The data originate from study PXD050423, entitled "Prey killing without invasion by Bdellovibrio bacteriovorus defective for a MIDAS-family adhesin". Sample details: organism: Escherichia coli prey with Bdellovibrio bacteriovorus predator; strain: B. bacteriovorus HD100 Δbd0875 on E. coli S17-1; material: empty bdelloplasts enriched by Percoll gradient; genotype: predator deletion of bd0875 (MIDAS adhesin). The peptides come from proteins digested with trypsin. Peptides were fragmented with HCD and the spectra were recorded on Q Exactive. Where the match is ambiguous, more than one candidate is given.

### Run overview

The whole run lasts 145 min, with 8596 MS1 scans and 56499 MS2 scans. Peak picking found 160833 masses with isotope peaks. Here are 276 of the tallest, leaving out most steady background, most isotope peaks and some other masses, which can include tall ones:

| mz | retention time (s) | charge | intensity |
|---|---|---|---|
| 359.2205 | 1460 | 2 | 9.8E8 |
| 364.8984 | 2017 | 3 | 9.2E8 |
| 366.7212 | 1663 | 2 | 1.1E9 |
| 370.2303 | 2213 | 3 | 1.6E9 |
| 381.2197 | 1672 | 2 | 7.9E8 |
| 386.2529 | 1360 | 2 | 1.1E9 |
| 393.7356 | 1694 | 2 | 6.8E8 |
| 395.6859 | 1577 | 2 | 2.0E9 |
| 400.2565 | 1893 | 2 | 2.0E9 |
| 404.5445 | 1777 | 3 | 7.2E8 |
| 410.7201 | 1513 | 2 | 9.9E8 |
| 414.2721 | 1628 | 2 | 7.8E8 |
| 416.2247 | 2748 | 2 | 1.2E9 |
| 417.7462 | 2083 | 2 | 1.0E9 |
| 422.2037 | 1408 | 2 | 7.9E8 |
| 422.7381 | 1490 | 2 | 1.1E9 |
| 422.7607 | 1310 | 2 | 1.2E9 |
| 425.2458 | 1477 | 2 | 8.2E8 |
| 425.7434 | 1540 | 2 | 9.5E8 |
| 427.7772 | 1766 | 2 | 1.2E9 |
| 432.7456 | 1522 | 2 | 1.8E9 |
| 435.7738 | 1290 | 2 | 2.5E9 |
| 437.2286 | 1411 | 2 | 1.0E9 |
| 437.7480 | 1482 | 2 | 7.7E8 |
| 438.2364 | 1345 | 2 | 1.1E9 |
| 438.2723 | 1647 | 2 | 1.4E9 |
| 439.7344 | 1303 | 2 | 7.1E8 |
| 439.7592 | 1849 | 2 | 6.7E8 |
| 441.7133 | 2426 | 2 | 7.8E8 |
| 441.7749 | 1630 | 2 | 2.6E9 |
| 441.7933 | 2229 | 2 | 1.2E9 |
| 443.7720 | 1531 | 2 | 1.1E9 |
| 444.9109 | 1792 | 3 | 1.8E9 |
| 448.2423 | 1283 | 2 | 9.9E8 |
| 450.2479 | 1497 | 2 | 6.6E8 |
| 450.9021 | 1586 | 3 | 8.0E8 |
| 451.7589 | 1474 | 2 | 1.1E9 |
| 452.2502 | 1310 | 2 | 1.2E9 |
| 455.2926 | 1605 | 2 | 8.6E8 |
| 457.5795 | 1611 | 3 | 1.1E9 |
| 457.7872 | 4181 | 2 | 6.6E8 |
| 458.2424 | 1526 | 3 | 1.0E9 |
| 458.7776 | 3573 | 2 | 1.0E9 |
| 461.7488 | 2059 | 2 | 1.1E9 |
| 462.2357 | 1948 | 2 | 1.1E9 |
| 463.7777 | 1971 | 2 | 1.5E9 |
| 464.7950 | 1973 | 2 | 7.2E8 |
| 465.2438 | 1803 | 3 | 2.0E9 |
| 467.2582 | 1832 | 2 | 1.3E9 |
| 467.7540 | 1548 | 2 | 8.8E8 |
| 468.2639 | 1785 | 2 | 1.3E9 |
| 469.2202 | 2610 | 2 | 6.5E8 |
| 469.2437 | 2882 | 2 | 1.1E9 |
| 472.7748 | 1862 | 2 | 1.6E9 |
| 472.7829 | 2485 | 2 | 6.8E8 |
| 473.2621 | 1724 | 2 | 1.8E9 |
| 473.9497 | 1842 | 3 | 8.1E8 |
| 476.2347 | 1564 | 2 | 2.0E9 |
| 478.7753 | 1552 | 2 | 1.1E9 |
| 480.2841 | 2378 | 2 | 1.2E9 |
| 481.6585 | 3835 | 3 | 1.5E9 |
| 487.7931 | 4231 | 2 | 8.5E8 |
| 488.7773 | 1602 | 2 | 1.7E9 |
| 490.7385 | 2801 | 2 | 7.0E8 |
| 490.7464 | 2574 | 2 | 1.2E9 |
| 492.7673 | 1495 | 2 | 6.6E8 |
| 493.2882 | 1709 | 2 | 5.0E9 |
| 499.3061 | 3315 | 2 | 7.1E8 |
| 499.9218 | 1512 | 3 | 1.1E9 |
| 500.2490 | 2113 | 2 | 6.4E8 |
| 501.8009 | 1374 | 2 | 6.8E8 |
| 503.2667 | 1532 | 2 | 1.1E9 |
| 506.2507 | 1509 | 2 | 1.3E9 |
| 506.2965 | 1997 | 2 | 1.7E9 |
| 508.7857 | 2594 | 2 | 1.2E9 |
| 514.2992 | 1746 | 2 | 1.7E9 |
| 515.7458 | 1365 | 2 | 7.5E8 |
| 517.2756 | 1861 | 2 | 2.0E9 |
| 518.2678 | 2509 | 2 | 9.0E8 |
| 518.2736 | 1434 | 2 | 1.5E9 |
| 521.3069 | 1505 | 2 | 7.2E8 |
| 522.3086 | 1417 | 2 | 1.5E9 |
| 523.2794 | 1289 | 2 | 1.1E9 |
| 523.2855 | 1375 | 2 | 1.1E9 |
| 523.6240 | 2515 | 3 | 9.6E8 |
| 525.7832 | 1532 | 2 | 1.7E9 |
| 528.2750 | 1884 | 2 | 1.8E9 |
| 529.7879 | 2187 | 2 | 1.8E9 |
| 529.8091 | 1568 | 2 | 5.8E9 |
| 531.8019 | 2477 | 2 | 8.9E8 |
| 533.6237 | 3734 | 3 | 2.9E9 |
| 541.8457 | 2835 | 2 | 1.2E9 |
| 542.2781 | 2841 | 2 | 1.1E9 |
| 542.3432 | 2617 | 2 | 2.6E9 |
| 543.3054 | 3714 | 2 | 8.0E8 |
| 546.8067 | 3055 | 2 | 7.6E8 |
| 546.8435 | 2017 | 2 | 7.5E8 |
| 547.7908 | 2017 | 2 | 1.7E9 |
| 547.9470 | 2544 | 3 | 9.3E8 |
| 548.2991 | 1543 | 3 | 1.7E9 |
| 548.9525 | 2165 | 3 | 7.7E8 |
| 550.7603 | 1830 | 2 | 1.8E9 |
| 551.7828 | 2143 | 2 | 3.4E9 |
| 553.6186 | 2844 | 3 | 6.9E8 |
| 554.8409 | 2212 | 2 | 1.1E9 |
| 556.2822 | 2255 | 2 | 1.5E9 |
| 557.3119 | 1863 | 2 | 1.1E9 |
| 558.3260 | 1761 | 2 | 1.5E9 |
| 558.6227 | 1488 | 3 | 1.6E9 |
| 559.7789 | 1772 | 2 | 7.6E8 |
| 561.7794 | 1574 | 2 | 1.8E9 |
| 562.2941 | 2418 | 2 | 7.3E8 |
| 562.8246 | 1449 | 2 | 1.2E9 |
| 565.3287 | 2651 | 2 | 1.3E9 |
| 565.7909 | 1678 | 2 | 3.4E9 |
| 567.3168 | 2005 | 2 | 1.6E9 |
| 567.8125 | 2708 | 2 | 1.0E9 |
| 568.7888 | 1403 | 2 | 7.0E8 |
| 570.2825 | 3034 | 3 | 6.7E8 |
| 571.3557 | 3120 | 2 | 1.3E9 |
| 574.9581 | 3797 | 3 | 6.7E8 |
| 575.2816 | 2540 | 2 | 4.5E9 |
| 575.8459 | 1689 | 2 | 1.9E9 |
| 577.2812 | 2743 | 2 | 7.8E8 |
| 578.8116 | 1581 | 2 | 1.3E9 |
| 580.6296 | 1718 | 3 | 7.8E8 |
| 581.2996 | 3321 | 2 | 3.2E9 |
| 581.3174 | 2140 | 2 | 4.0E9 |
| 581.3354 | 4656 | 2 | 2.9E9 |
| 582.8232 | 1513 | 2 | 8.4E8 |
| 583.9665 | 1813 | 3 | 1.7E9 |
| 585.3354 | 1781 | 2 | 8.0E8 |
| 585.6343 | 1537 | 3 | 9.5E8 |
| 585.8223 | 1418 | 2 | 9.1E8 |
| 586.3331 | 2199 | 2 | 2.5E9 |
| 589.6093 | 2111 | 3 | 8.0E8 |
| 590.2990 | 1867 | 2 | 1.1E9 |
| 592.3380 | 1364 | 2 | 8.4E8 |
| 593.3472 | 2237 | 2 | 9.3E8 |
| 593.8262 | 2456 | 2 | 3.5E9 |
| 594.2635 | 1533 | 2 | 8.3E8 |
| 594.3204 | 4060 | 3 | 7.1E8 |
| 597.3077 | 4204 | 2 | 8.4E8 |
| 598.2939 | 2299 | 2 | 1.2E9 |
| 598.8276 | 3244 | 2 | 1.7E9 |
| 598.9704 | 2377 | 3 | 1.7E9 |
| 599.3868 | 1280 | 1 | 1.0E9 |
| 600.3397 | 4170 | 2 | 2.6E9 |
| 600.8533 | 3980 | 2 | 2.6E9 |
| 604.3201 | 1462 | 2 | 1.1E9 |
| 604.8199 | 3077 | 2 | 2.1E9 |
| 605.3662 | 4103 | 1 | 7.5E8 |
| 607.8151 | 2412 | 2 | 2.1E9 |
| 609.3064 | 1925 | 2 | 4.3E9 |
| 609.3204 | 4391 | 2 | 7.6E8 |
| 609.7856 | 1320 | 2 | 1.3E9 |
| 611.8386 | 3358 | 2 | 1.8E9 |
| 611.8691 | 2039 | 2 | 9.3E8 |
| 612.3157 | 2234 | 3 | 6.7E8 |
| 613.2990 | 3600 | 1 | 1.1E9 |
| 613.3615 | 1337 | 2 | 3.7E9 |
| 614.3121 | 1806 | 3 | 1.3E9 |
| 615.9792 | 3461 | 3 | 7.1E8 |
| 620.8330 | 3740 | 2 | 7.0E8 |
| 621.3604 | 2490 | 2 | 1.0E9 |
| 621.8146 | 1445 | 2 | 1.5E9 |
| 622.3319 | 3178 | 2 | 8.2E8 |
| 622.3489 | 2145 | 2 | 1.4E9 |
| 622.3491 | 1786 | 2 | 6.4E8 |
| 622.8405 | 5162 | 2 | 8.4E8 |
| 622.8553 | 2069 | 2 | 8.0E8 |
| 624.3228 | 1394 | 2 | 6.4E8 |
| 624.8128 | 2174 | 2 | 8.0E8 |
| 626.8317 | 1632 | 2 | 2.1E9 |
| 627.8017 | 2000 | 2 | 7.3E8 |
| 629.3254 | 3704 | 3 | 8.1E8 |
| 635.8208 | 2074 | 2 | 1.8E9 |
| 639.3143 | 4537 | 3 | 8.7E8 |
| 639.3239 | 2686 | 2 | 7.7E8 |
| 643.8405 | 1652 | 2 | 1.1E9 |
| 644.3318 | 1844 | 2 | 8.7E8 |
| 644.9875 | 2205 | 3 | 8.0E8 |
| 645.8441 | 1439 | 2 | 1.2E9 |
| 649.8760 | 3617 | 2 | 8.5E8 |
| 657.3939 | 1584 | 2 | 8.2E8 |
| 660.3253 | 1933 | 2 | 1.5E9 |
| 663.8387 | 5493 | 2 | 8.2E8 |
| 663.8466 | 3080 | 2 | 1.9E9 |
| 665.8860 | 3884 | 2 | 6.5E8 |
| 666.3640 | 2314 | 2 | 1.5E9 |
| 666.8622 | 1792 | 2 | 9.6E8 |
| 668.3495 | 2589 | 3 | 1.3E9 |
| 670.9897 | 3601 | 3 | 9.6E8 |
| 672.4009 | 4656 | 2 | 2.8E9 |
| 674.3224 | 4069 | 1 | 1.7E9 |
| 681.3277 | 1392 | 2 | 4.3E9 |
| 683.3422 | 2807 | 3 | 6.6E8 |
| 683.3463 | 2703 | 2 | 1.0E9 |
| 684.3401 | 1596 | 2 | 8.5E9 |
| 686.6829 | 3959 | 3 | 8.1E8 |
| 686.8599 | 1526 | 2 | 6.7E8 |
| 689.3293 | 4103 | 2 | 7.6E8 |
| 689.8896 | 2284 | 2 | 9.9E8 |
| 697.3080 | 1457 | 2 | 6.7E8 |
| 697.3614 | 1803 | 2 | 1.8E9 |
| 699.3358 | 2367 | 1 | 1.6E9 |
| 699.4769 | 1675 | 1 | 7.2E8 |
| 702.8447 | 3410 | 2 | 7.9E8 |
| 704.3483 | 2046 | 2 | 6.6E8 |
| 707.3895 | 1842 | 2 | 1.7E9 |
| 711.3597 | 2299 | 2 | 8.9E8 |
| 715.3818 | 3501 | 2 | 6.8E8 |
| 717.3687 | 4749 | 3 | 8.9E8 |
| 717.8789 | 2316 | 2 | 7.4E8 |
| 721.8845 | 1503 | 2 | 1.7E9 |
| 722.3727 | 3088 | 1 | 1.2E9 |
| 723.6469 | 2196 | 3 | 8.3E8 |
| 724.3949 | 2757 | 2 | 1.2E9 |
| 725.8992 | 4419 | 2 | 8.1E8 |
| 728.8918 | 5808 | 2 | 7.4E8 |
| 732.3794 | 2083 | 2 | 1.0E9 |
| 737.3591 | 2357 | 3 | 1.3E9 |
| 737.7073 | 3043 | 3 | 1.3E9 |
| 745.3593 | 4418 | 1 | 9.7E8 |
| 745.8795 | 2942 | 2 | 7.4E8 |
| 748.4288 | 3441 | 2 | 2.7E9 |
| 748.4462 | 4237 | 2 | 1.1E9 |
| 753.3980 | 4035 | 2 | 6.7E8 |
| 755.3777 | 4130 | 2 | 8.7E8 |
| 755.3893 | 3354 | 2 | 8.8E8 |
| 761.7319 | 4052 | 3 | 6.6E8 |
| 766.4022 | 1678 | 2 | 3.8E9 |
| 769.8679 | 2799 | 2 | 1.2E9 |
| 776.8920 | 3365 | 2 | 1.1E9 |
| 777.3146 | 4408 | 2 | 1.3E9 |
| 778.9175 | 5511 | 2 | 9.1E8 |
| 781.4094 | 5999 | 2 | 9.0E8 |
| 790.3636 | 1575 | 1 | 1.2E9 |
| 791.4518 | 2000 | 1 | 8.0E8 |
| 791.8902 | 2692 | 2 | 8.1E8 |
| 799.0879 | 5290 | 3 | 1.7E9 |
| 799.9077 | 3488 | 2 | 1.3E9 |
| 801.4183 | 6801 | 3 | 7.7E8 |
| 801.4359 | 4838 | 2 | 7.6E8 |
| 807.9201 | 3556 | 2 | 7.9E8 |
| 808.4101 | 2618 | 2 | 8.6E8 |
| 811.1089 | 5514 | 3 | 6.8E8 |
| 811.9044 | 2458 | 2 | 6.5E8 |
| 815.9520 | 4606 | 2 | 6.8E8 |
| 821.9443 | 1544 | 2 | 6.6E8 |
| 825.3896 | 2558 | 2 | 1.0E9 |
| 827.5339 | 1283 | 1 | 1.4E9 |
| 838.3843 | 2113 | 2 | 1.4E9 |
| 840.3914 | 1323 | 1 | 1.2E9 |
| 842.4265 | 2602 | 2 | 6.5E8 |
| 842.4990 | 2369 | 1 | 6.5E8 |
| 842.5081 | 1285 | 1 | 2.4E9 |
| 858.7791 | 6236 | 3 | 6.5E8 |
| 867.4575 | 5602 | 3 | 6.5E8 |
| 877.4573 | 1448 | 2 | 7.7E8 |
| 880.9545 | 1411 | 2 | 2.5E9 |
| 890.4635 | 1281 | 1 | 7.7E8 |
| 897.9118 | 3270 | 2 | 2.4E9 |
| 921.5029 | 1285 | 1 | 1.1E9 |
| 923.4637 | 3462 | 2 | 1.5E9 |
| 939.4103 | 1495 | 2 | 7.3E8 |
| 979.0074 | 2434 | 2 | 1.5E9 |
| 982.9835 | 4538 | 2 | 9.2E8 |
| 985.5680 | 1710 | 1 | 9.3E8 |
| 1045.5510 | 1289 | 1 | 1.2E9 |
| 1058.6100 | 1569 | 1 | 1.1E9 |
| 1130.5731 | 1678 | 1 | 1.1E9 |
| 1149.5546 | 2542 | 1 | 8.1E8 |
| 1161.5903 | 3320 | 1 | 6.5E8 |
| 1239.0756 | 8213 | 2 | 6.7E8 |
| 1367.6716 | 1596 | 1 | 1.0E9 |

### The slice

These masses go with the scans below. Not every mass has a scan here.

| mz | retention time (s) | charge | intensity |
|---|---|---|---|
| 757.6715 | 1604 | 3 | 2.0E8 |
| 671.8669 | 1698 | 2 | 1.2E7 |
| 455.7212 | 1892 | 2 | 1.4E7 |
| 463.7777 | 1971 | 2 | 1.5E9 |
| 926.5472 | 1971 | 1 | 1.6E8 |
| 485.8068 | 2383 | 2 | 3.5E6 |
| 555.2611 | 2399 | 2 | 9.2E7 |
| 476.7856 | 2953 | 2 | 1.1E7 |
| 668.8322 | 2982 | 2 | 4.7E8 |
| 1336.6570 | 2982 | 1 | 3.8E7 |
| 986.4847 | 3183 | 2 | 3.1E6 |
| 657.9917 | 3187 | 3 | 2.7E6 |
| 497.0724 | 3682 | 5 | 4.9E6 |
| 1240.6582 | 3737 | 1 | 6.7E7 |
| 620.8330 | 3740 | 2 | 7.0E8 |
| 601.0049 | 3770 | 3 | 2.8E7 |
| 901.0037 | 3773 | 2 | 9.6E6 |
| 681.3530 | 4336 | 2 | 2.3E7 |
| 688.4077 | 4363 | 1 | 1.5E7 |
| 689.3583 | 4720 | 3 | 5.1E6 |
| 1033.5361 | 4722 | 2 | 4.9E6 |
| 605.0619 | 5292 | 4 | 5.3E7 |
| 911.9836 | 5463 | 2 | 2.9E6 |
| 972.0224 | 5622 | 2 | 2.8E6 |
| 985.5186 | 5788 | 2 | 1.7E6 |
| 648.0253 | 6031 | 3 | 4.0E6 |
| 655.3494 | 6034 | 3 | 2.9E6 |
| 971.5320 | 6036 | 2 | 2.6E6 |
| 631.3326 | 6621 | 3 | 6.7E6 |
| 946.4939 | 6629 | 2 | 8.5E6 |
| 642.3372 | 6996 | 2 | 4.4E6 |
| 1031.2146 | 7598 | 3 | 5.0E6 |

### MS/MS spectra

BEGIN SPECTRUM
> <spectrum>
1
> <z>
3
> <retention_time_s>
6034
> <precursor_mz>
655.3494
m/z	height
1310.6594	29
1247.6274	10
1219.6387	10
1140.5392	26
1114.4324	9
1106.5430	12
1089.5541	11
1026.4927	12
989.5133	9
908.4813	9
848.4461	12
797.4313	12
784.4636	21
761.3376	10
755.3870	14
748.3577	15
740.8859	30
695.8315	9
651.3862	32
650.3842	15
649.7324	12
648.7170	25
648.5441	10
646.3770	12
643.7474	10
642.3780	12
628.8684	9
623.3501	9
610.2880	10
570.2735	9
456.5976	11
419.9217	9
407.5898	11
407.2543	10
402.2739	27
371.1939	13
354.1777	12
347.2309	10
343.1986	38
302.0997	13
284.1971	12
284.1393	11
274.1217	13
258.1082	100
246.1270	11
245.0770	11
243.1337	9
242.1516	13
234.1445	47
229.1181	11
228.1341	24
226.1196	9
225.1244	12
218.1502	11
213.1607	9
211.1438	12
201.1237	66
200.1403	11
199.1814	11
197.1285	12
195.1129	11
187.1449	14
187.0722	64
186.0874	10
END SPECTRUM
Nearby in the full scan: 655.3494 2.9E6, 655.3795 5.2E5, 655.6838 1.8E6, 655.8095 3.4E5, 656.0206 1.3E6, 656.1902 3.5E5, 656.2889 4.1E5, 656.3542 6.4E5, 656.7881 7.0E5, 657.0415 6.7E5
Top hit: AADIIGIGINGVDAVSELSK + a sodium ion in place of a proton (+21.982 Da) (site open)
Chance of being right: 40%
Peak assignments:
b3: 258.1082
y2: 234.1445
a4: 343.1986
y15^2: 740.8859
y13: 1310.6594
y11: 1140.5392
GIG internal: 228.1341
y7: 755.3870
b4: 371.1939
y16^2: 797.4313
y10: 1026.4927
IIG internal: 284.1971
y5-H2O^2: 284.1393
y3: 347.2309

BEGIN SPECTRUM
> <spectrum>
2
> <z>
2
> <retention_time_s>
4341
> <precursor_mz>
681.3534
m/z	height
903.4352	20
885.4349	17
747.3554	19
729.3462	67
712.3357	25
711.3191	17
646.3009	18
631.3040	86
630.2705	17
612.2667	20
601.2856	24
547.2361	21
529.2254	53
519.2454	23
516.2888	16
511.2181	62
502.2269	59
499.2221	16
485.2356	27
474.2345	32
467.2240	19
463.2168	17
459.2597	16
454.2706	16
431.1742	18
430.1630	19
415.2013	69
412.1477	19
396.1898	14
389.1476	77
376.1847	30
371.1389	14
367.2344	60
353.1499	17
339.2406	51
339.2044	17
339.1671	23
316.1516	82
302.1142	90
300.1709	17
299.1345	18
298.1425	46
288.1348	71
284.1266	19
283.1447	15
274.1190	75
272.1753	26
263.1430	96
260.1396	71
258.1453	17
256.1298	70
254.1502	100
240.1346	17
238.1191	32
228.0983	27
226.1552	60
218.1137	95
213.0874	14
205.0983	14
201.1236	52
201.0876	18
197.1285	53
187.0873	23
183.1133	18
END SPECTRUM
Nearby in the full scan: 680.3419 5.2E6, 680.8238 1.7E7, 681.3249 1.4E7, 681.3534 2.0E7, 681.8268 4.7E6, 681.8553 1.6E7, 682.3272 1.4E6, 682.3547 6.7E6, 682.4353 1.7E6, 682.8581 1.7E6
Top hit: VSSSEGVTVGPVLM
Chance of being right: 90%
Peak assignments:
y2: 263.1430
b3-H2O: 256.1298
b8-H2O: 729.3462
b6-H2O: 529.2254
b6: 547.2361
b10: 903.4352
b8: 747.3554
b7: 646.3009
b10-H2O: 885.4349
y5: 516.2888
y4: 459.2597

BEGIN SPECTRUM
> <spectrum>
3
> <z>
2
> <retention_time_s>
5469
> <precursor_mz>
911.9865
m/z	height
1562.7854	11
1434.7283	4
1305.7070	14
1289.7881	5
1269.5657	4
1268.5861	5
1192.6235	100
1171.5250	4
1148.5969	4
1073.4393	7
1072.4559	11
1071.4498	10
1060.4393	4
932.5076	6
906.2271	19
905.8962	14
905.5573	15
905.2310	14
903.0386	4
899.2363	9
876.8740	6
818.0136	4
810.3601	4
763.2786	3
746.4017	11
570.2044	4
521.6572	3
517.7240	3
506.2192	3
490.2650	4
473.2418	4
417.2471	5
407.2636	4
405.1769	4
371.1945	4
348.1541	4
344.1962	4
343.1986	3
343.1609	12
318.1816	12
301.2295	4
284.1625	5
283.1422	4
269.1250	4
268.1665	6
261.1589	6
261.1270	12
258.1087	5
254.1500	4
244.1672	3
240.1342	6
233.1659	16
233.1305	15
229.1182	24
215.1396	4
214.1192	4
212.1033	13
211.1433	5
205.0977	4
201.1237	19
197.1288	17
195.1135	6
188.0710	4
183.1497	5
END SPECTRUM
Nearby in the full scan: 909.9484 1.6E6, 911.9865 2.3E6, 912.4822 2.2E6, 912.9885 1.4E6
Top hit: FLGAELPYSVTVEIER
Chance of being right: 99%
Peak assignments:
y10: 1192.6235
a2: 233.1659
y11: 1305.7070
b3: 318.1816
y6: 746.4017
y14: 1562.7854
b2: 261.1589
y8: 932.5076
GAE internal: 258.1087
y3: 417.2471
LGAE internal: 371.1945
PYS internal: 348.1541
y12: 1434.7283

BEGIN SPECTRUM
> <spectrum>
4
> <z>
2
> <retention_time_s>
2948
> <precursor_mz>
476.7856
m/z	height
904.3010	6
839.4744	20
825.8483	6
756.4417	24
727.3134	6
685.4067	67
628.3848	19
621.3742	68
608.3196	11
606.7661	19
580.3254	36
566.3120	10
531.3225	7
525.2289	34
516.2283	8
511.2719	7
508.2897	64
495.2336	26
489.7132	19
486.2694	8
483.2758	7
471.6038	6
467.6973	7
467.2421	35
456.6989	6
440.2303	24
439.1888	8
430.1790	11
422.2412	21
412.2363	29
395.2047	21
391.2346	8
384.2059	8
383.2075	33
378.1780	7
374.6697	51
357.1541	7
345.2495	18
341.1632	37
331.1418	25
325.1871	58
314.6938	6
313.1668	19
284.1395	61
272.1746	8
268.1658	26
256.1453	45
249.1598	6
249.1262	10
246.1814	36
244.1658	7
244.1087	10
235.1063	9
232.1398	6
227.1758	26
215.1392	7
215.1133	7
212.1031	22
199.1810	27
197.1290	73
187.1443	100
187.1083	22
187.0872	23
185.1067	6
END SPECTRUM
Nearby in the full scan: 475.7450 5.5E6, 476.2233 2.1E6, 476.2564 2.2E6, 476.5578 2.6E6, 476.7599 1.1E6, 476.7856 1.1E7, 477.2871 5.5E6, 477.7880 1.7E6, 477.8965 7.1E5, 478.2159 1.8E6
Top hit: (+26)-IGAGPWVVK
Chance of being right: 80%
Peak assignments:
b2: 197.1290
y6: 685.4067
b4: 325.1871
GPW internal: 341.1632
a6: 580.3254
y2: 246.1814
PWV internal: 383.2075
b3: 268.1658
GPWV internal: 440.2303
y7: 756.4417
b5: 422.2412
y5: 628.3848
y3: 345.2495
b6: 608.3196
y5^2: 314.6938

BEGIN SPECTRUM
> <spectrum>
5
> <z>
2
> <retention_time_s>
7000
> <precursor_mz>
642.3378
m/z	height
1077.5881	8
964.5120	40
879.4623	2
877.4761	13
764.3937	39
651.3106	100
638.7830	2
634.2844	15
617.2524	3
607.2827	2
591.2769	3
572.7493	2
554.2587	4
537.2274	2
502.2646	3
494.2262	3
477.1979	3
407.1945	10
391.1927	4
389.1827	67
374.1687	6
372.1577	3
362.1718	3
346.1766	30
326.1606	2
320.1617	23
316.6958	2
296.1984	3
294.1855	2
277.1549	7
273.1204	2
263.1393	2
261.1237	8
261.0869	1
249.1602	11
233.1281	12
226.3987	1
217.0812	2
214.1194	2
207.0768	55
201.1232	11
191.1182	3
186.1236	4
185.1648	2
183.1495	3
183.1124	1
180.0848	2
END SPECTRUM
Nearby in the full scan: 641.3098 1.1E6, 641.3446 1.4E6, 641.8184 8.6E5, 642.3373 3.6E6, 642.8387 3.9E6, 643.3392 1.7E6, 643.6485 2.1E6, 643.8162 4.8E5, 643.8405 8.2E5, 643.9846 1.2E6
Top hit: (carb)-YLSLLPYTDR
Chance of being right: 90%
Peak assignments:
y5: 651.3106
b3-H2O: 389.1827
b1: 207.0768
y8: 964.5120
y6: 764.3937
b2: 320.1617
y5-NH3: 634.2844
y7: 877.4761
PY-CO internal: 233.1281
LS internal: 201.1232
b3: 407.1945
y9: 1077.5881
PY internal: 261.1237
y3-NH3: 374.1687
y4: 554.2587
y3: 391.1927
b4-H2O: 502.2646
PYT internal: 362.1718
PYTD internal: 477.1979
y4-NH3: 537.2274
TD internal: 217.0812
y2-NH3: 273.1204
y5^2: 326.1606
LS-H2O internal: 183.1124

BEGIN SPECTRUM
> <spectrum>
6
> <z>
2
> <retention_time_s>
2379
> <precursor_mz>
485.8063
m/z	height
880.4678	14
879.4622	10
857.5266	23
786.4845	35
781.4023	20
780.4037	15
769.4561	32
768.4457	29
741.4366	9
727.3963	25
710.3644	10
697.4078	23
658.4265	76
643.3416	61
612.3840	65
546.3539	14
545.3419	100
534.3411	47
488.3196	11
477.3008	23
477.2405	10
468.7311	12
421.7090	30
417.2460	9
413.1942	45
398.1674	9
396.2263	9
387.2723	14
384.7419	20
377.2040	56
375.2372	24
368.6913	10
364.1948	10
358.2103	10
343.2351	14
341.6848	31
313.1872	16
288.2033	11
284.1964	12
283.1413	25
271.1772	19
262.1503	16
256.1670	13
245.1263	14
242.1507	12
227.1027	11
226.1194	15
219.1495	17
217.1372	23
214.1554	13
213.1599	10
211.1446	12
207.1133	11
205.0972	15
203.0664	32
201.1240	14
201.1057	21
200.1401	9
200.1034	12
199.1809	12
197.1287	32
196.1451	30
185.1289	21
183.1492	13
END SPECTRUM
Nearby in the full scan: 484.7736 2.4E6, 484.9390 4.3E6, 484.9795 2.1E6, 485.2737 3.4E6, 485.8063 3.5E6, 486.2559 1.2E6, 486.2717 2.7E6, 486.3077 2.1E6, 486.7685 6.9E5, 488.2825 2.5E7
Top hit: LAQLGLLSR
Chance of being right: 99%
Peak assignments:
y5: 545.3419
y6: 658.4265
y7: 786.4845
y7-NH3: 769.4561
y3: 375.2372
y8: 857.5266
b2: 185.1289
y7-H2O^2: 384.7419
b3: 313.1872
y2: 262.1503
y2-NH3: 245.1263
LGL internal: 284.1964
y4: 488.3196
y3-NH3: 358.2103

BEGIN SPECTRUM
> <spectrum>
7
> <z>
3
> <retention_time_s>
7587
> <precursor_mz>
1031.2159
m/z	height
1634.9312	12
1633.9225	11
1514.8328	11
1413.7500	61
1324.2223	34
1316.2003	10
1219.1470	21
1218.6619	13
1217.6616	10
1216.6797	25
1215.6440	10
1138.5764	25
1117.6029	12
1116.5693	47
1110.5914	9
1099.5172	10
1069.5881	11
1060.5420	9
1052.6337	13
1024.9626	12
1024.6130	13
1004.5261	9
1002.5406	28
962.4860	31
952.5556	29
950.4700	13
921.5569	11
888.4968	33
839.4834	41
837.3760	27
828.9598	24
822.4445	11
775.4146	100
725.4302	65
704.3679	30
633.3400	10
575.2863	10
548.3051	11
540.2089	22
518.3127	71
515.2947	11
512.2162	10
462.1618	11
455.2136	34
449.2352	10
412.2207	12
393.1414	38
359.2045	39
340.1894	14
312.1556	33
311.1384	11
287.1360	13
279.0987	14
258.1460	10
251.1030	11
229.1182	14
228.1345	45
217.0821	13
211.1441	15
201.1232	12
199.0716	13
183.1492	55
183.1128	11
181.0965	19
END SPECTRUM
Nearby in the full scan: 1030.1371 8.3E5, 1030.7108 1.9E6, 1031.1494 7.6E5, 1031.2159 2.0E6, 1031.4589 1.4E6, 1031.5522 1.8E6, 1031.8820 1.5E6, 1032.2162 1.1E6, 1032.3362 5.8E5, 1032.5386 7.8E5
Top hit: ESIDPIEAVRPAWLTPTVNNIAADLMVR
Chance of being right: 99%
Peak assignments:
y7: 775.4146
y4: 518.3127
y13: 1413.7500
y24^2: 1324.2223
DPIE internal: 455.2136
b3-H2O: 312.1556
y8: 888.4968
y6: 704.3679
y9: 1002.5406
y22^2: 1219.1470
PIE internal: 340.1894
b2-H2O: 199.0716
b2: 217.0821
PTVN internal: 412.2207
y19^2: 1069.5881
y5: 633.3400
y11: 1215.6440
b10: 1110.5914

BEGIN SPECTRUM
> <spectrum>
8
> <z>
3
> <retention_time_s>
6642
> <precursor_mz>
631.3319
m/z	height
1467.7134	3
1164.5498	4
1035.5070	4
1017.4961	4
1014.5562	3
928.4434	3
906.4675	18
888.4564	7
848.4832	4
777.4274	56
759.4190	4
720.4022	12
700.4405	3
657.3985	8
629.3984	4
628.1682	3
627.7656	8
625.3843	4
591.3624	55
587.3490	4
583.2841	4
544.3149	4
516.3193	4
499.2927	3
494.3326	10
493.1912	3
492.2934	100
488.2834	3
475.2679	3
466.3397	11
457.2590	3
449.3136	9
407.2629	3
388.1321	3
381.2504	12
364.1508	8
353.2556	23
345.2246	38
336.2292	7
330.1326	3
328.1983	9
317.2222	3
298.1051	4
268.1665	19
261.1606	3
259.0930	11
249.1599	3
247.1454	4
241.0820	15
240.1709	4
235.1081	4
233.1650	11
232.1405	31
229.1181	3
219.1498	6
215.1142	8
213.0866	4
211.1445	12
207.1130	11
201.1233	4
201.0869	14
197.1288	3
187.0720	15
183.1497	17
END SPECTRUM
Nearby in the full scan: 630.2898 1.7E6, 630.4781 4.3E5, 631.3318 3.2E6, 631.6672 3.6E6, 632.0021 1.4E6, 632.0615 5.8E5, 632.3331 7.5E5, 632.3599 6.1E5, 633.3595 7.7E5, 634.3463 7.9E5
Top hit: LGPLLYAEEEGEVFLGR
Chance of being right: 99%
Peak assignments:
y4: 492.2934
y7: 777.4274
y5: 591.3624
y3: 345.2246
y2: 232.1405
a4: 353.2556
b3: 268.1665
y8: 906.4675
PL-CO internal: 183.1497
EE-H2O internal: 241.0820
EG internal: 187.0720
AE internal: 201.0869
PL internal: 211.1445
b4: 381.2504
y6: 720.4022
a5: 466.3397
YA-CO internal: 207.1130
EE internal: 259.0930
FL-CO internal: 233.1650
b5: 494.3326
y3-NH3: 328.1983
YAE internal: 364.1508
y2-NH3: 215.1142
b6: 657.3985
y8-H2O: 888.4564
VF-CO internal: 219.1498
VF internal: 247.1454
EV-CO internal: 201.1233
y7-H2O: 759.4190
YA internal: 235.1081
a3: 240.1709
y9-H2O: 1017.4961
a6: 629.3984
y9: 1035.5070
y10: 1164.5498
AEE internal: 330.1326
EV internal: 229.1181
YAEE internal: 493.1912
y4-NH3: 475.2679
EEE internal: 388.1321
FL internal: 261.1606

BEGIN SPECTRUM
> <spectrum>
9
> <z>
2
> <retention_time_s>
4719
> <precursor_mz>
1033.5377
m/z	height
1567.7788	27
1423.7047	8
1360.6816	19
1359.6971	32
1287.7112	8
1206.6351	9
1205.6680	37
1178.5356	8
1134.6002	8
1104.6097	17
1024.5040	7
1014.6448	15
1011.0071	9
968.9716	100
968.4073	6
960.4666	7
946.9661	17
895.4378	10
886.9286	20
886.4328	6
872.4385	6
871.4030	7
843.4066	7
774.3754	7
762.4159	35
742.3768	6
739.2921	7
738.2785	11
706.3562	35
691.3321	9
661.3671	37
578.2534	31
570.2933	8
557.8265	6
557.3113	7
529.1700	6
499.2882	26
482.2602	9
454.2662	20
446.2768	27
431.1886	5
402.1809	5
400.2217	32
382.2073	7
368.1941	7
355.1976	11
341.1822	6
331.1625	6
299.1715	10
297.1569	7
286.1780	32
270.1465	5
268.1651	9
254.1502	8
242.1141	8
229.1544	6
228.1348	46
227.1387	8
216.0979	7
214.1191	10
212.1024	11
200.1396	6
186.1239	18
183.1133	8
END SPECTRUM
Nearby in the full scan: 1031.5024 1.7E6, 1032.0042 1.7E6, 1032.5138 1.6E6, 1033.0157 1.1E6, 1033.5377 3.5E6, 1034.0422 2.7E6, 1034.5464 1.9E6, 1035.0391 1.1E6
Top hit: TALNVSGSMTAGTLTSQWLK
Chance of being right: 90%
Peak assignments:
y5: 661.3671
y11: 1205.6680
y6: 762.4159
b4: 400.2217
b3: 286.1780
y15: 1567.7788
y3: 446.2768
b5: 499.2882
y10: 1104.6097
ALN internal: 299.1715
b3-H2O: 268.1651
b5-NH3: 482.2602
b4-H2O: 382.2073
b9-H2O: 843.4066
y4-NH3: 557.3113
VSGS internal: 331.1625
SQW internal: 402.1809

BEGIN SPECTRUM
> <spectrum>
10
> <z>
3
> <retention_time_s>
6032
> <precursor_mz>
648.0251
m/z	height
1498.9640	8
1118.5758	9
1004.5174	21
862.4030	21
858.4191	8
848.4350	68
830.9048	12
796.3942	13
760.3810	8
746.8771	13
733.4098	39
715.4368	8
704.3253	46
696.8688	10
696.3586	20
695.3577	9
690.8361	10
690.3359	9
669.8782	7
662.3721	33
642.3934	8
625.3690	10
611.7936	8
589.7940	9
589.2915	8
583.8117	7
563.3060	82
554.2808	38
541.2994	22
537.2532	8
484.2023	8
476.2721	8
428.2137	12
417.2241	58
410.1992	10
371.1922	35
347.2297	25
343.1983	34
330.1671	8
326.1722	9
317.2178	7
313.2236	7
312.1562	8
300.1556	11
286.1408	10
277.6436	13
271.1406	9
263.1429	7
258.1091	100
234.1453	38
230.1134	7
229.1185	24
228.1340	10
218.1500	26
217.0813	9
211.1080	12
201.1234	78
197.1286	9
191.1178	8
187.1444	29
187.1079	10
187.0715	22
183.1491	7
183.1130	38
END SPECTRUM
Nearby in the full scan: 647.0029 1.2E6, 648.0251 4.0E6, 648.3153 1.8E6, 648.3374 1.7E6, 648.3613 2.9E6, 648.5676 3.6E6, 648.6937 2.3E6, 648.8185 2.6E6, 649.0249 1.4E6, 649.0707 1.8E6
Top hit: AADIIGIGINGVDAVSELSK
Chance of being right: 99%
Peak assignments:
b3: 258.1091
y5: 563.3060
y8: 848.4350
y7: 733.4098
y2: 234.1453
b4: 371.1922
a4: 343.1983
y6: 662.3721
y3: 347.2297
b6: 541.2994
ADI internal: 300.1556
GIG internal: 228.1340
VDA internal: 286.1408
y11: 1118.5758
NGV internal: 271.1406
SEL-H2O internal: 312.1562
y4: 476.2721
SEL internal: 330.1671
a3: 230.1134

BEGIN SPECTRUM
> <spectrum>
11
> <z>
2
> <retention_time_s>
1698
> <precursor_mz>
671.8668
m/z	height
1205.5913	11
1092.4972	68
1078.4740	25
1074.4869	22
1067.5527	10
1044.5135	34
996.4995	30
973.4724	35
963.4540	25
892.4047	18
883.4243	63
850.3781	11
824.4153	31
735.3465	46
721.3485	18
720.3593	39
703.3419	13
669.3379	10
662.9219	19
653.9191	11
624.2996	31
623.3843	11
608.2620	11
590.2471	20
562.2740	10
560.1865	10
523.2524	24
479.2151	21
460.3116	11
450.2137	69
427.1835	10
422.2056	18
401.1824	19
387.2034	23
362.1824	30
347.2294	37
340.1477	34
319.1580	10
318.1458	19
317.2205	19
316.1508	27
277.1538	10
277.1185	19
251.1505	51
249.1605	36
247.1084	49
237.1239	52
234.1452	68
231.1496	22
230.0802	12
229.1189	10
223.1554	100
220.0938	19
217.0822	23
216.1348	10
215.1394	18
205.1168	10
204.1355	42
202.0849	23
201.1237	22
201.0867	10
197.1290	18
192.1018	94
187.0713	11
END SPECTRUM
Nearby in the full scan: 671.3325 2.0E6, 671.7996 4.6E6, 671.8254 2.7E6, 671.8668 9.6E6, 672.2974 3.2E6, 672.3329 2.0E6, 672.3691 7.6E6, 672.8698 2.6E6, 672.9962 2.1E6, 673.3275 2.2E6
Top hit: KFESEVYILSK
Chance of being right: 98%
Peak assignments:
y2: 234.1452
b7: 883.4243
b6: 720.3593
y3: 347.2294
b8: 996.4995
b3-H2O: 387.2034
b6-NH3: 703.3419
y5: 623.3843
y4: 460.3116
y2-H2O: 216.1348
y9: 1067.5527

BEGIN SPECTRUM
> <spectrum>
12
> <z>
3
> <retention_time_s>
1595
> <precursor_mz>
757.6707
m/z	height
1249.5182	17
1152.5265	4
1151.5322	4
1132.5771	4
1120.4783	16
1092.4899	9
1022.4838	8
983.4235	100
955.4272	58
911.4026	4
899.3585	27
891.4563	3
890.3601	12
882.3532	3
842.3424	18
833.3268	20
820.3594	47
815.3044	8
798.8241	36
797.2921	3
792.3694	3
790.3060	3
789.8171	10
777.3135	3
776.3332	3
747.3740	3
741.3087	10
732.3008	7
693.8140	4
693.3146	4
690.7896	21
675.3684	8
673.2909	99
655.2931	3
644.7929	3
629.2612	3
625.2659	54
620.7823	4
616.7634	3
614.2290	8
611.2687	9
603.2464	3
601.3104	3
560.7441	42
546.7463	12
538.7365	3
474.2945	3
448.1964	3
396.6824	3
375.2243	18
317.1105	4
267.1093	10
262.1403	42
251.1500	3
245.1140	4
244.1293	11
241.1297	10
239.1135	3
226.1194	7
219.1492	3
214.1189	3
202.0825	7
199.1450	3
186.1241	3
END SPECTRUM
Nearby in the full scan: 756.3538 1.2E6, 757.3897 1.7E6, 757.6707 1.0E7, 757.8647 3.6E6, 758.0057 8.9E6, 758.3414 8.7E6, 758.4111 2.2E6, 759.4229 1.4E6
Top hit: TREGNDFYHEMTDSNVIDK
Chance of being right: 50%
Alternative assignments: TREGNDFYHEMTDSNVLDK, 50%
Peak assignments for the leading candidate:
b8: 983.4235
b6: 673.2909
a8: 955.4272
b10^2: 625.2659
b7: 820.3594
y2: 262.1403
b9^2: 560.7441
b13^2: 798.8241
b15^2: 899.3585
b11^2: 690.7896
b14-H2O^2: 833.3268
y3: 375.2243
b14^2: 842.3424
b10: 1249.5182
b9: 1120.4783
b15-H2O^2: 890.3601
y2-H2O: 244.1293
b12^2: 741.3087
b13-H2O^2: 789.8171
HE internal: 267.1093
b2-NH3: 241.1297
a9: 1092.4899
y6: 675.3684
y9: 1022.4838
b12-H2O^2: 732.3008
SN internal: 202.0825
y10 iso1: 1152.5265
DSN internal: 317.1105
y10: 1151.5322
y2-NH3: 245.1140
NV-CO internal: 186.1241
FYH internal: 448.1964
y4: 474.2945
HE-CO internal: 239.1135
y11^2: 644.7929
b13-NH3^2: 790.3060
NV internal: 214.1189
a7: 792.3694

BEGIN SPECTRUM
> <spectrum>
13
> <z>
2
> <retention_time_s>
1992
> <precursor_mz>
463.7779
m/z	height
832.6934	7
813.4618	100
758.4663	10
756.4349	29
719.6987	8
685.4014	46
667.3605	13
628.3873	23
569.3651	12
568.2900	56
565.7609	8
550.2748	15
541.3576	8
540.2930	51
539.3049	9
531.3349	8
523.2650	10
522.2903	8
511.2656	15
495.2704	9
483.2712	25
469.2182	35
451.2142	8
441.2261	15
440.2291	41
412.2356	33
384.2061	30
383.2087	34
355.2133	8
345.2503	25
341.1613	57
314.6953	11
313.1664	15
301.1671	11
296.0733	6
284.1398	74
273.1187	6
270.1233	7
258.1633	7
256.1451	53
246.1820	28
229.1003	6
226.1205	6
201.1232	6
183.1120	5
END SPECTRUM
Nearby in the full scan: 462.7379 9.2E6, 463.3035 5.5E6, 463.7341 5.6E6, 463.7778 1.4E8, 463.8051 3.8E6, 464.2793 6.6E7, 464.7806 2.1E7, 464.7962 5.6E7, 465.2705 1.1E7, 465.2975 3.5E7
Top hit: IGAGPWVVK
Chance of being right: 99%
Peak assignments:
y8: 813.4618
GPW internal: 341.1613
y6: 685.4014
GPWV internal: 440.2291
PWV internal: 383.2087
y7: 756.4349
y2: 246.1820
y3: 345.2503
y5: 628.3873
y5^2: 314.6953
y4: 531.3349
AGP internal: 226.1205

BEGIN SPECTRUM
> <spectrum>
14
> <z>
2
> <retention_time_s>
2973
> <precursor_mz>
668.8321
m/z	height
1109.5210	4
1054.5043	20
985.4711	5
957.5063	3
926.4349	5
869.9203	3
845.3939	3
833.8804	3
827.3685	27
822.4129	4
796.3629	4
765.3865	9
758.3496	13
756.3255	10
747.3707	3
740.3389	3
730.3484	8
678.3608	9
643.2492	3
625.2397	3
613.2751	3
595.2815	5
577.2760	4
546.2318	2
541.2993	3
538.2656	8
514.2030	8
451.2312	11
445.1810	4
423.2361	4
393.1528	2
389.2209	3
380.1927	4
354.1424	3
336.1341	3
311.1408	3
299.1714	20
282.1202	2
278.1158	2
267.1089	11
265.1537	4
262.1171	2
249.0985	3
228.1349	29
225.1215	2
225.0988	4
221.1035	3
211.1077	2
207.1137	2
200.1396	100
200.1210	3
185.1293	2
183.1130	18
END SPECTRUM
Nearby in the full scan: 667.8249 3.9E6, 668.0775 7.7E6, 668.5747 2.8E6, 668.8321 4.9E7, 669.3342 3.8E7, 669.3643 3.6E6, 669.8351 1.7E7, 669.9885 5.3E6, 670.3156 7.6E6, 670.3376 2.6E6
Top hit: NIAIEHSGYSVF
Chance of being right: 99%
Peak assignments:
a2: 200.1396
b2: 228.1349
b3: 299.1714
b10-H2O: 1054.5043
AIEH internal: 451.2312
EH internal: 267.1089
b6: 678.3608
b7: 765.3865
b9: 985.4711
HS internal: 225.0988
IEH internal: 380.1927
y10: 1109.5210
b8: 822.4129
y2: 265.1537
b11-H2O^2: 577.2760
y7: 796.3629
HSGY internal: 445.1810
EHS internal: 354.1424
EH-H2O internal: 249.0985
b7-H2O: 747.3707
b5: 541.2993
b2-NH3: 211.1077
IA internal: 185.1293
HSG internal: 282.1202

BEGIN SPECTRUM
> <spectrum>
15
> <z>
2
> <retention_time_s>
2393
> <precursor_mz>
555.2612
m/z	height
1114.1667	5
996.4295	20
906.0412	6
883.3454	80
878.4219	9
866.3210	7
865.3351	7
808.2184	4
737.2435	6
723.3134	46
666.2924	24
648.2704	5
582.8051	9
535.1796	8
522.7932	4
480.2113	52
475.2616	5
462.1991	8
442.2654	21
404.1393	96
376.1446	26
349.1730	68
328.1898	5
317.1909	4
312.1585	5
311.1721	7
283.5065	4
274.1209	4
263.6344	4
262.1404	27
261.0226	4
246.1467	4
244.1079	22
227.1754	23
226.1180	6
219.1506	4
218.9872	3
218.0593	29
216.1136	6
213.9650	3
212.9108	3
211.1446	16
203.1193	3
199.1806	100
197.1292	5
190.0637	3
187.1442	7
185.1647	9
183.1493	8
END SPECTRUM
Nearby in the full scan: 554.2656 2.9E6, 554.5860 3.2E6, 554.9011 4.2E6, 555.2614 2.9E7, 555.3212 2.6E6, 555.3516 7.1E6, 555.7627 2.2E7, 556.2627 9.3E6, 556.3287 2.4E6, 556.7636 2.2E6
Top hit: LLC(cam)GWMSDK
Chance of being right: 50%
Alternative assignments: LIC(cam)GWMSDK, 50%
Peak assignments for the leading candidate:
a2: 199.1806
C(cam)GW internal: 404.1393
y7: 883.3454
y3: 349.1730
y4: 480.2113
y6: 723.3134
C(cam)G internal: 218.0593
y2: 262.1404
y5: 666.2924
b2: 227.1754
GW internal: 244.1079
y8: 996.4295
C(cam)GWM internal: 535.1796
y4-H2O: 462.1991
y7-NH3: 866.3210
y7-H2O: 865.3351
GW-CO internal: 216.1136
LC(cam) internal: 274.1209
C(cam)G-CO internal: 190.0637

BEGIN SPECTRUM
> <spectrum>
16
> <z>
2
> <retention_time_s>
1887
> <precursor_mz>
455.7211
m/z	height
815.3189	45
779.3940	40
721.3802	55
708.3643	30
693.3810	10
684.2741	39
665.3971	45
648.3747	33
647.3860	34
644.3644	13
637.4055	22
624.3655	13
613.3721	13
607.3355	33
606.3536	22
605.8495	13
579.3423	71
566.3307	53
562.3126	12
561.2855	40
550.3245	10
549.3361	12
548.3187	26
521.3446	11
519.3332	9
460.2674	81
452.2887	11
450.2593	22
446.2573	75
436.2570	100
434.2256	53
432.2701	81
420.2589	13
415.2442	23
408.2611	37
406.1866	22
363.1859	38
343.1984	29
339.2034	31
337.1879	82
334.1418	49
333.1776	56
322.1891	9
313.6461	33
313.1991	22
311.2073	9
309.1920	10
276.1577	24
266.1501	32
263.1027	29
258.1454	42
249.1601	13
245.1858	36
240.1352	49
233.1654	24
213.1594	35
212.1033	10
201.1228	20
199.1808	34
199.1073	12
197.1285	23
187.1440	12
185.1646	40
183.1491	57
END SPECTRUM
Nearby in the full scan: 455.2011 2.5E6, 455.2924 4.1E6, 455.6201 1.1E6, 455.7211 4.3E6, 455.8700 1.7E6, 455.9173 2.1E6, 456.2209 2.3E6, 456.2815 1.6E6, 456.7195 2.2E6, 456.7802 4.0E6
Top hit: MAFDLGEK
Chance of being right: 90%
Peak assignments:
y4: 446.2573
y3: 333.1776
y2-H2O: 258.1454
y5: 561.2855
y7: 779.3940
y6: 708.3643
y2: 276.1577

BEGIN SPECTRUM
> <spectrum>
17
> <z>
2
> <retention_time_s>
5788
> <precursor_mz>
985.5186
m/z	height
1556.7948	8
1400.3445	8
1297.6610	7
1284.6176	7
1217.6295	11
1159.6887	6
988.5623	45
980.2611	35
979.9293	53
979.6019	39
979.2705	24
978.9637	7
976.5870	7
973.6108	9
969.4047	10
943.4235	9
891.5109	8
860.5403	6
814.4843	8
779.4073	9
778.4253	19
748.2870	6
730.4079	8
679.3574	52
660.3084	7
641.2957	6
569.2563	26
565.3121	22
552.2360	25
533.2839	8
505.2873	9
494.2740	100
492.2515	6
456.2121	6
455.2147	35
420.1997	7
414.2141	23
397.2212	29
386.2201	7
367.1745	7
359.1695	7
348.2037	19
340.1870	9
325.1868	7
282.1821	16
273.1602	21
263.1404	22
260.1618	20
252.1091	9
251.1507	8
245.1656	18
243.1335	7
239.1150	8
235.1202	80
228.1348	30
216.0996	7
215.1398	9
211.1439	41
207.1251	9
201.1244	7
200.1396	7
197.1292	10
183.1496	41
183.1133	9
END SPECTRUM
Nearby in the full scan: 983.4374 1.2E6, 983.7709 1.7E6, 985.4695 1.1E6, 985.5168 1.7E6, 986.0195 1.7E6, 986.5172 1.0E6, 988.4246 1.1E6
Top hit: AGVWPLEDNPLVNAPHIQ
Chance of being right: 90%
Peak assignments:
y4: 494.2740
y6: 679.3574
y9: 988.5623
PLED internal: 455.2147
b3: 228.1348
y3: 397.2212
PLEDN internal: 569.2563
b4: 414.2141
y5: 565.3121
y2: 260.1618
y7: 778.4253
PHI internal: 348.2037
y11: 1217.6295
PLE internal: 340.1870
y8: 891.5109
a3: 200.1396
y2-NH3: 243.1335
NAPH internal: 420.1997
NPL internal: 325.1868
a4: 386.2201

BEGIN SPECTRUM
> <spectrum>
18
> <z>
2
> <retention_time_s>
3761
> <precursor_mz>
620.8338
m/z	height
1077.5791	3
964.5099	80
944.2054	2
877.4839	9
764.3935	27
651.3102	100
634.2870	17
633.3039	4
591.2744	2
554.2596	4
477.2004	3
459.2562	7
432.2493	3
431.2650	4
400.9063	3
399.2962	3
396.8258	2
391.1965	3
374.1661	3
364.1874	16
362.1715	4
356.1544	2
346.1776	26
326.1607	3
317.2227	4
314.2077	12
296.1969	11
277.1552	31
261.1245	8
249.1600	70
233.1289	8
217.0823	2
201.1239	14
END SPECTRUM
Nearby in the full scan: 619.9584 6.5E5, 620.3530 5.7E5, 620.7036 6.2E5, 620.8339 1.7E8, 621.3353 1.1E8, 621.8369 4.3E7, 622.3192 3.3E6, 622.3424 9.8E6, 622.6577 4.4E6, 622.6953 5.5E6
Relative to scan 5, this peptide measures about 43.01 Da lighter. Recurring here: scan 5's y3, y4, y5, y5^2, y6, y7, y8 and y9. Shifted by that mass: that scan's b2 to 277.1552, b3 to 364.1874.
Top hit: YLSLLPYTDR
Chance of being right: 99%
Peak assignments:
y5: 651.3102
y8: 964.5099
a2: 249.1600
b2: 277.1552
y6: 764.3935
b3-H2O: 346.1776
y5-NH3: 634.2870
b3: 364.1874
LS internal: 201.1239
LSL internal: 314.2077
LSL-H2O internal: 296.1969
y7: 877.4839
PY-CO internal: 233.1289
PY internal: 261.1245
b4-H2O: 459.2562
PYT internal: 362.1715
y4: 554.2596
y5-H2O: 633.3039
PYTD internal: 477.2004
y3-NH3: 374.1661
y3: 391.1965
y5^2: 326.1607
y9: 1077.5791
TD internal: 217.0823

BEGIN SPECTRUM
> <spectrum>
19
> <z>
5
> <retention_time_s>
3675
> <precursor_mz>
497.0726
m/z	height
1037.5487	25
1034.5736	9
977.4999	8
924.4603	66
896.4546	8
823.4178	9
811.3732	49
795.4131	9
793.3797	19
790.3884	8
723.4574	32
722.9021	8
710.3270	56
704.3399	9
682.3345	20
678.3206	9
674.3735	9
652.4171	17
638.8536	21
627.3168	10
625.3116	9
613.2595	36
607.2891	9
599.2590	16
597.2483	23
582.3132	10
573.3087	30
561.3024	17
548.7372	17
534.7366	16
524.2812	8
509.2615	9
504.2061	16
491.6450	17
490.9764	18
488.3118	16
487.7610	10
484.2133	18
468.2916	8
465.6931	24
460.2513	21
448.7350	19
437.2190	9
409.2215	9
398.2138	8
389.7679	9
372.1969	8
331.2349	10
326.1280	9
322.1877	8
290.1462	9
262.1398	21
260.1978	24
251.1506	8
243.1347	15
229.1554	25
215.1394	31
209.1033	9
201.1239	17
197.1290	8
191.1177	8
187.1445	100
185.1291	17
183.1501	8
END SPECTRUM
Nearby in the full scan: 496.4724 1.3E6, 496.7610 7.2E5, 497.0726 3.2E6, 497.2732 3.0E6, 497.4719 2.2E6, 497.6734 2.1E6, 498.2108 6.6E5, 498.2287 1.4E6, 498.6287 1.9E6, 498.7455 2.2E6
Top hit: TLC(cam)LHEGIIPALESSHALAHALK
Chance of being right: 99%
Peak assignments:
a2: 187.1445
b8: 924.4603
b7: 811.3732
y7: 723.4574
b2: 215.1394
y11-H2O^2: 573.3087
b9: 1037.5487
y2: 260.1978
y12^2: 638.8536
b7-H2O: 793.3797
y6: 652.4171
AL internal: 185.1291
LE internal: 243.1347
y3: 331.2349
y11^2: 582.3132
HA internal: 209.1033
SHAL internal: 409.2215
y10: 1034.5736
b5: 625.3116
y13^2: 674.3735
y4: 468.2916
y14^2: 722.9021
LH internal: 251.1506
HAL internal: 322.1877
b2-H2O: 197.1290

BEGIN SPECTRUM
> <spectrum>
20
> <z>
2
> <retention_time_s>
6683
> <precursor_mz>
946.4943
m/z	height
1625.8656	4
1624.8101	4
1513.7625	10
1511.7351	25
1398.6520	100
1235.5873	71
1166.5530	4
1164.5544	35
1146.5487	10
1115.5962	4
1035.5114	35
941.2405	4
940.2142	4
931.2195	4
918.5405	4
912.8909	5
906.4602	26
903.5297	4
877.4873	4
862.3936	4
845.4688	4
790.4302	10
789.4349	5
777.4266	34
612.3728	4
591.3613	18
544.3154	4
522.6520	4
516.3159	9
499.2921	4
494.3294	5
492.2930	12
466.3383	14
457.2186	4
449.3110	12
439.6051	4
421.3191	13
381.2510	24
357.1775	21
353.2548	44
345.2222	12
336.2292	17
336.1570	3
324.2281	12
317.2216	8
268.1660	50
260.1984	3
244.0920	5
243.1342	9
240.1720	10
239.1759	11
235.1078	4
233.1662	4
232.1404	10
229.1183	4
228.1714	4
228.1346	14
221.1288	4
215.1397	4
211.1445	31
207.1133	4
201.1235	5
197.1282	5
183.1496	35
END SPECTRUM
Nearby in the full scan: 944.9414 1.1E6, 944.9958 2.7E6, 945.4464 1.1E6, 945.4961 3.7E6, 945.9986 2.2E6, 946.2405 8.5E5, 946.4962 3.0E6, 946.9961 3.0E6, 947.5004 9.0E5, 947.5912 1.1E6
Same neutral mass as scan 8, at another charge. The peaks in common include that scan's y2, y3, y4, y5, y7, y8, y9 and y10.
Top hit: LGPLLYAEEEGEVFLGR
Chance of being right: 99%
Peak assignments:
y12: 1398.6520
y11: 1235.5873
b3: 268.1660
a4: 353.2548
PL-CO internal: 183.1496
y9: 1035.5114
y10: 1164.5544
y7: 777.4266
PL internal: 211.1445
y8: 906.4602
y13: 1511.7351
b4: 381.2510
y5: 591.3613
a5: 466.3383
y4: 492.2930
PLL internal: 324.2281
y3: 345.2222
y2: 232.1404
y10-H2O: 1146.5487
a3: 240.1720
b5: 494.3294
EV-CO internal: 201.1235
EV internal: 229.1183
YA internal: 235.1078
YA-CO internal: 207.1133
y14: 1624.8101

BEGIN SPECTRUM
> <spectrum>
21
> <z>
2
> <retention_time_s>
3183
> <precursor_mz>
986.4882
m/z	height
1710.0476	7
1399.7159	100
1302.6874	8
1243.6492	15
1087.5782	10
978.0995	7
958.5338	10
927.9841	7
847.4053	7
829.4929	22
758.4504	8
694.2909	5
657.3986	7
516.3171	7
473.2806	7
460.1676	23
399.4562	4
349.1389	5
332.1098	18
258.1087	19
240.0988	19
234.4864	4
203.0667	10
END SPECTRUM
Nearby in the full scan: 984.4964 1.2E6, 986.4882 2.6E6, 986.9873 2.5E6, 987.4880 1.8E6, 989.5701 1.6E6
Top hit: SDEQLPSQEEATAILNAR
Chance of being right: 99%
Peak assignments:
y13: 1399.7159
b4: 460.1676
y8: 829.4929
EQ-H2O internal: 240.0988
EQ internal: 258.1087
b3: 332.1098
b2: 203.0667
y9: 958.5338
y10: 1087.5782
y7: 758.4504
y12: 1302.6874
y4: 473.2806
y6: 657.3986

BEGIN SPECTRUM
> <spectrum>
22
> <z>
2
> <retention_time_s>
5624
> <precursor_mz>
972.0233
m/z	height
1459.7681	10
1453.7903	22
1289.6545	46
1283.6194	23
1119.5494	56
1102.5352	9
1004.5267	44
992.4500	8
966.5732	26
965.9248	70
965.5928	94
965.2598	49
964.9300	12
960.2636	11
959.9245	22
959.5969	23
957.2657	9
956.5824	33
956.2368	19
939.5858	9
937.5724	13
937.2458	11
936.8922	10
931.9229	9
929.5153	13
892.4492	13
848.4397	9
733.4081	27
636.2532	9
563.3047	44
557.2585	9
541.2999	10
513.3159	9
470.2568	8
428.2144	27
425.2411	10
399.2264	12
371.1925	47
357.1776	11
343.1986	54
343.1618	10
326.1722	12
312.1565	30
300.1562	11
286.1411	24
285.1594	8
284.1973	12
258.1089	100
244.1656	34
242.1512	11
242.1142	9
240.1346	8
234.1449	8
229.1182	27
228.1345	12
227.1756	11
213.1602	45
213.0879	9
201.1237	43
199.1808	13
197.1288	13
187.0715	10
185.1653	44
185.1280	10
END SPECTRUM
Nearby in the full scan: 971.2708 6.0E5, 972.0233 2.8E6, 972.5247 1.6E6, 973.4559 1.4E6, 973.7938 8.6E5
Relative to scan 10, the neutral mass is about 0.98 Da heavier. The peaks in common include scan 10's b3, b4, b6, y2, y5, y7 and y8. Shifted by that mass: scan 10's y11 to 1119.5494.
Top hit: AADIIGIGIN(deam)GVDAVSELSK
Chance of being right: 99%
Peak assignments:
b3: 258.1089
y11: 1119.5494
a4: 343.1986
b4: 371.1925
y13: 1289.6545
y10: 1004.5267
y5: 563.3047
y7: 733.4081
GIN(deam) internal: 286.1411
GIG internal: 228.1345
IIG internal: 284.1973
DIIG internal: 399.2264
ADI internal: 300.1562
b6: 541.2999
GIN(deam)G internal: 343.1618
y15: 1459.7681
y11-NH3: 1102.5352
y8: 848.4397
y2: 234.1449

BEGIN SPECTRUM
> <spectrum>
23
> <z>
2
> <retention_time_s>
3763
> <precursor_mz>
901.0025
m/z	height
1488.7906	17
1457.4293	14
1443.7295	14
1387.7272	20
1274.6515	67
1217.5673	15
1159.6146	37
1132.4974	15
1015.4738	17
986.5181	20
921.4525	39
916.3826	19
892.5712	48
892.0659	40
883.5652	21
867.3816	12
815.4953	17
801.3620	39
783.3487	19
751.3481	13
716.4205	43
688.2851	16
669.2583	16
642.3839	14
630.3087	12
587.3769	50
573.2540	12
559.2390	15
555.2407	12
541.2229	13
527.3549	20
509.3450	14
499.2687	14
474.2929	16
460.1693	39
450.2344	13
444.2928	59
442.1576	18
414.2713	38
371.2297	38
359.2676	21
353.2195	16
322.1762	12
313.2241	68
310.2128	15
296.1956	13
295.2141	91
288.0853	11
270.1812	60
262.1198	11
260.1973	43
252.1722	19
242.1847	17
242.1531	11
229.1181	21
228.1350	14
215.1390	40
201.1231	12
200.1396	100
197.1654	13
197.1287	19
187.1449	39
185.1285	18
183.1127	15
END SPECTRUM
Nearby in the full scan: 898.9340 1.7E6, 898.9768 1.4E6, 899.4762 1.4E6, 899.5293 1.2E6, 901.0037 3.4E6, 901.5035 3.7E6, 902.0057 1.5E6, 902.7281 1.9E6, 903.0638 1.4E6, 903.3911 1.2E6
Top hit: AKLTLN(deam)GDTAVELDVLK
Chance of being right: 99%
Peak assignments:
b2: 200.1396
b3-H2O: 295.2141
b3: 313.2241
y12: 1274.6515
y5: 587.3769
y2: 260.1973
y6: 716.4205
LT internal: 215.1390
LT-CO internal: 187.1449
b4: 414.2713
y11: 1159.6146
y3: 359.2676
LN(deam) internal: 229.1181
b5: 527.3549
b10: 986.5181
y13: 1387.7272
LT-H2O internal: 197.1287
y14: 1488.7906
y7: 815.4953
y2-H2O: 242.1847
y4: 474.2929
b2-NH3: 183.1127
b5-H2O: 509.3450
b6: 642.3839
b3-NH3: 296.1956
LN(deam)-CO internal: 201.1231
N(deam)GD internal: 288.0853

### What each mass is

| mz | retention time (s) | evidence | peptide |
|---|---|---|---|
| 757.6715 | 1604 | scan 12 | TREGNDFYHEMTDSNVIDK (I or L uncertain) |
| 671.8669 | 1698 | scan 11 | KFESEVYILSK |
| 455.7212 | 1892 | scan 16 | MAFDLGEK |
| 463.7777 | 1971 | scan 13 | IGAGPWVVK |
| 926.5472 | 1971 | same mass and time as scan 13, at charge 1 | IGAGPWVVK |
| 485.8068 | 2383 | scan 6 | LAQLGLLSR |
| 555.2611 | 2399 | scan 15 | LLC(cam)GWMSDK (I or L uncertain) |
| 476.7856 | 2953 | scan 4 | (+26)-IGAGPWVVK (uncertain) |
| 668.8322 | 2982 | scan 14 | NIAIEHSGYSVF |
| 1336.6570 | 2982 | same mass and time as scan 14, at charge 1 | NIAIEHSGYSVF |
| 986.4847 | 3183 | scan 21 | SDEQLPSQEEATAILNAR |
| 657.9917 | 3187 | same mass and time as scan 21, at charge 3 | SDEQLPSQEEATAILNAR |
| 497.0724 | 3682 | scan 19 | TLC(cam)LHEGIIPALESSHALAHALK |
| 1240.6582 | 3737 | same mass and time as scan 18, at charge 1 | YLSLLPYTDR |
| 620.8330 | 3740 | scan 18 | YLSLLPYTDR |
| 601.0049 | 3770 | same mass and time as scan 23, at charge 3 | AKLTLN(deam)GDTAVELDVLK |
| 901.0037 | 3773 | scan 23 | AKLTLN(deam)GDTAVELDVLK |
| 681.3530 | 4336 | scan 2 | VSSSEGVTVGPVLM |
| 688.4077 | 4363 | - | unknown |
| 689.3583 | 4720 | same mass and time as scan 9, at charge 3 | TALNVSGSMTAGTLTSQWLK |
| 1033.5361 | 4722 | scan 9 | TALNVSGSMTAGTLTSQWLK |
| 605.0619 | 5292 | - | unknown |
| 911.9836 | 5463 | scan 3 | FLGAELPYSVTVEIER |
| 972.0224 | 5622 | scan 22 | AADIIGIGIN(deam)GVDAVSELSK |
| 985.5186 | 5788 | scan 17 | AGVWPLEDNPLVNAPHIQ |
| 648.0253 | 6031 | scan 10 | AADIIGIGINGVDAVSELSK |
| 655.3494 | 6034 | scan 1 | AADIIGIGINGVDAVSELSK, carrying a sodium ion in place of a proton (+21.982 Da) at an undetermined site (only a guess) |
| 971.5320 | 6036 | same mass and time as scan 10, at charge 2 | AADIIGIGINGVDAVSELSK |
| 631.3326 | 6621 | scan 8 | LGPLLYAEEEGEVFLGR |
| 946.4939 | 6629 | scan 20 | LGPLLYAEEEGEVFLGR |
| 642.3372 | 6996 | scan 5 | (carb)-YLSLLPYTDR |
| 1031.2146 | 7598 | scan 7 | ESIDPIEAVRPAWLTPTVNNIAADLMVR |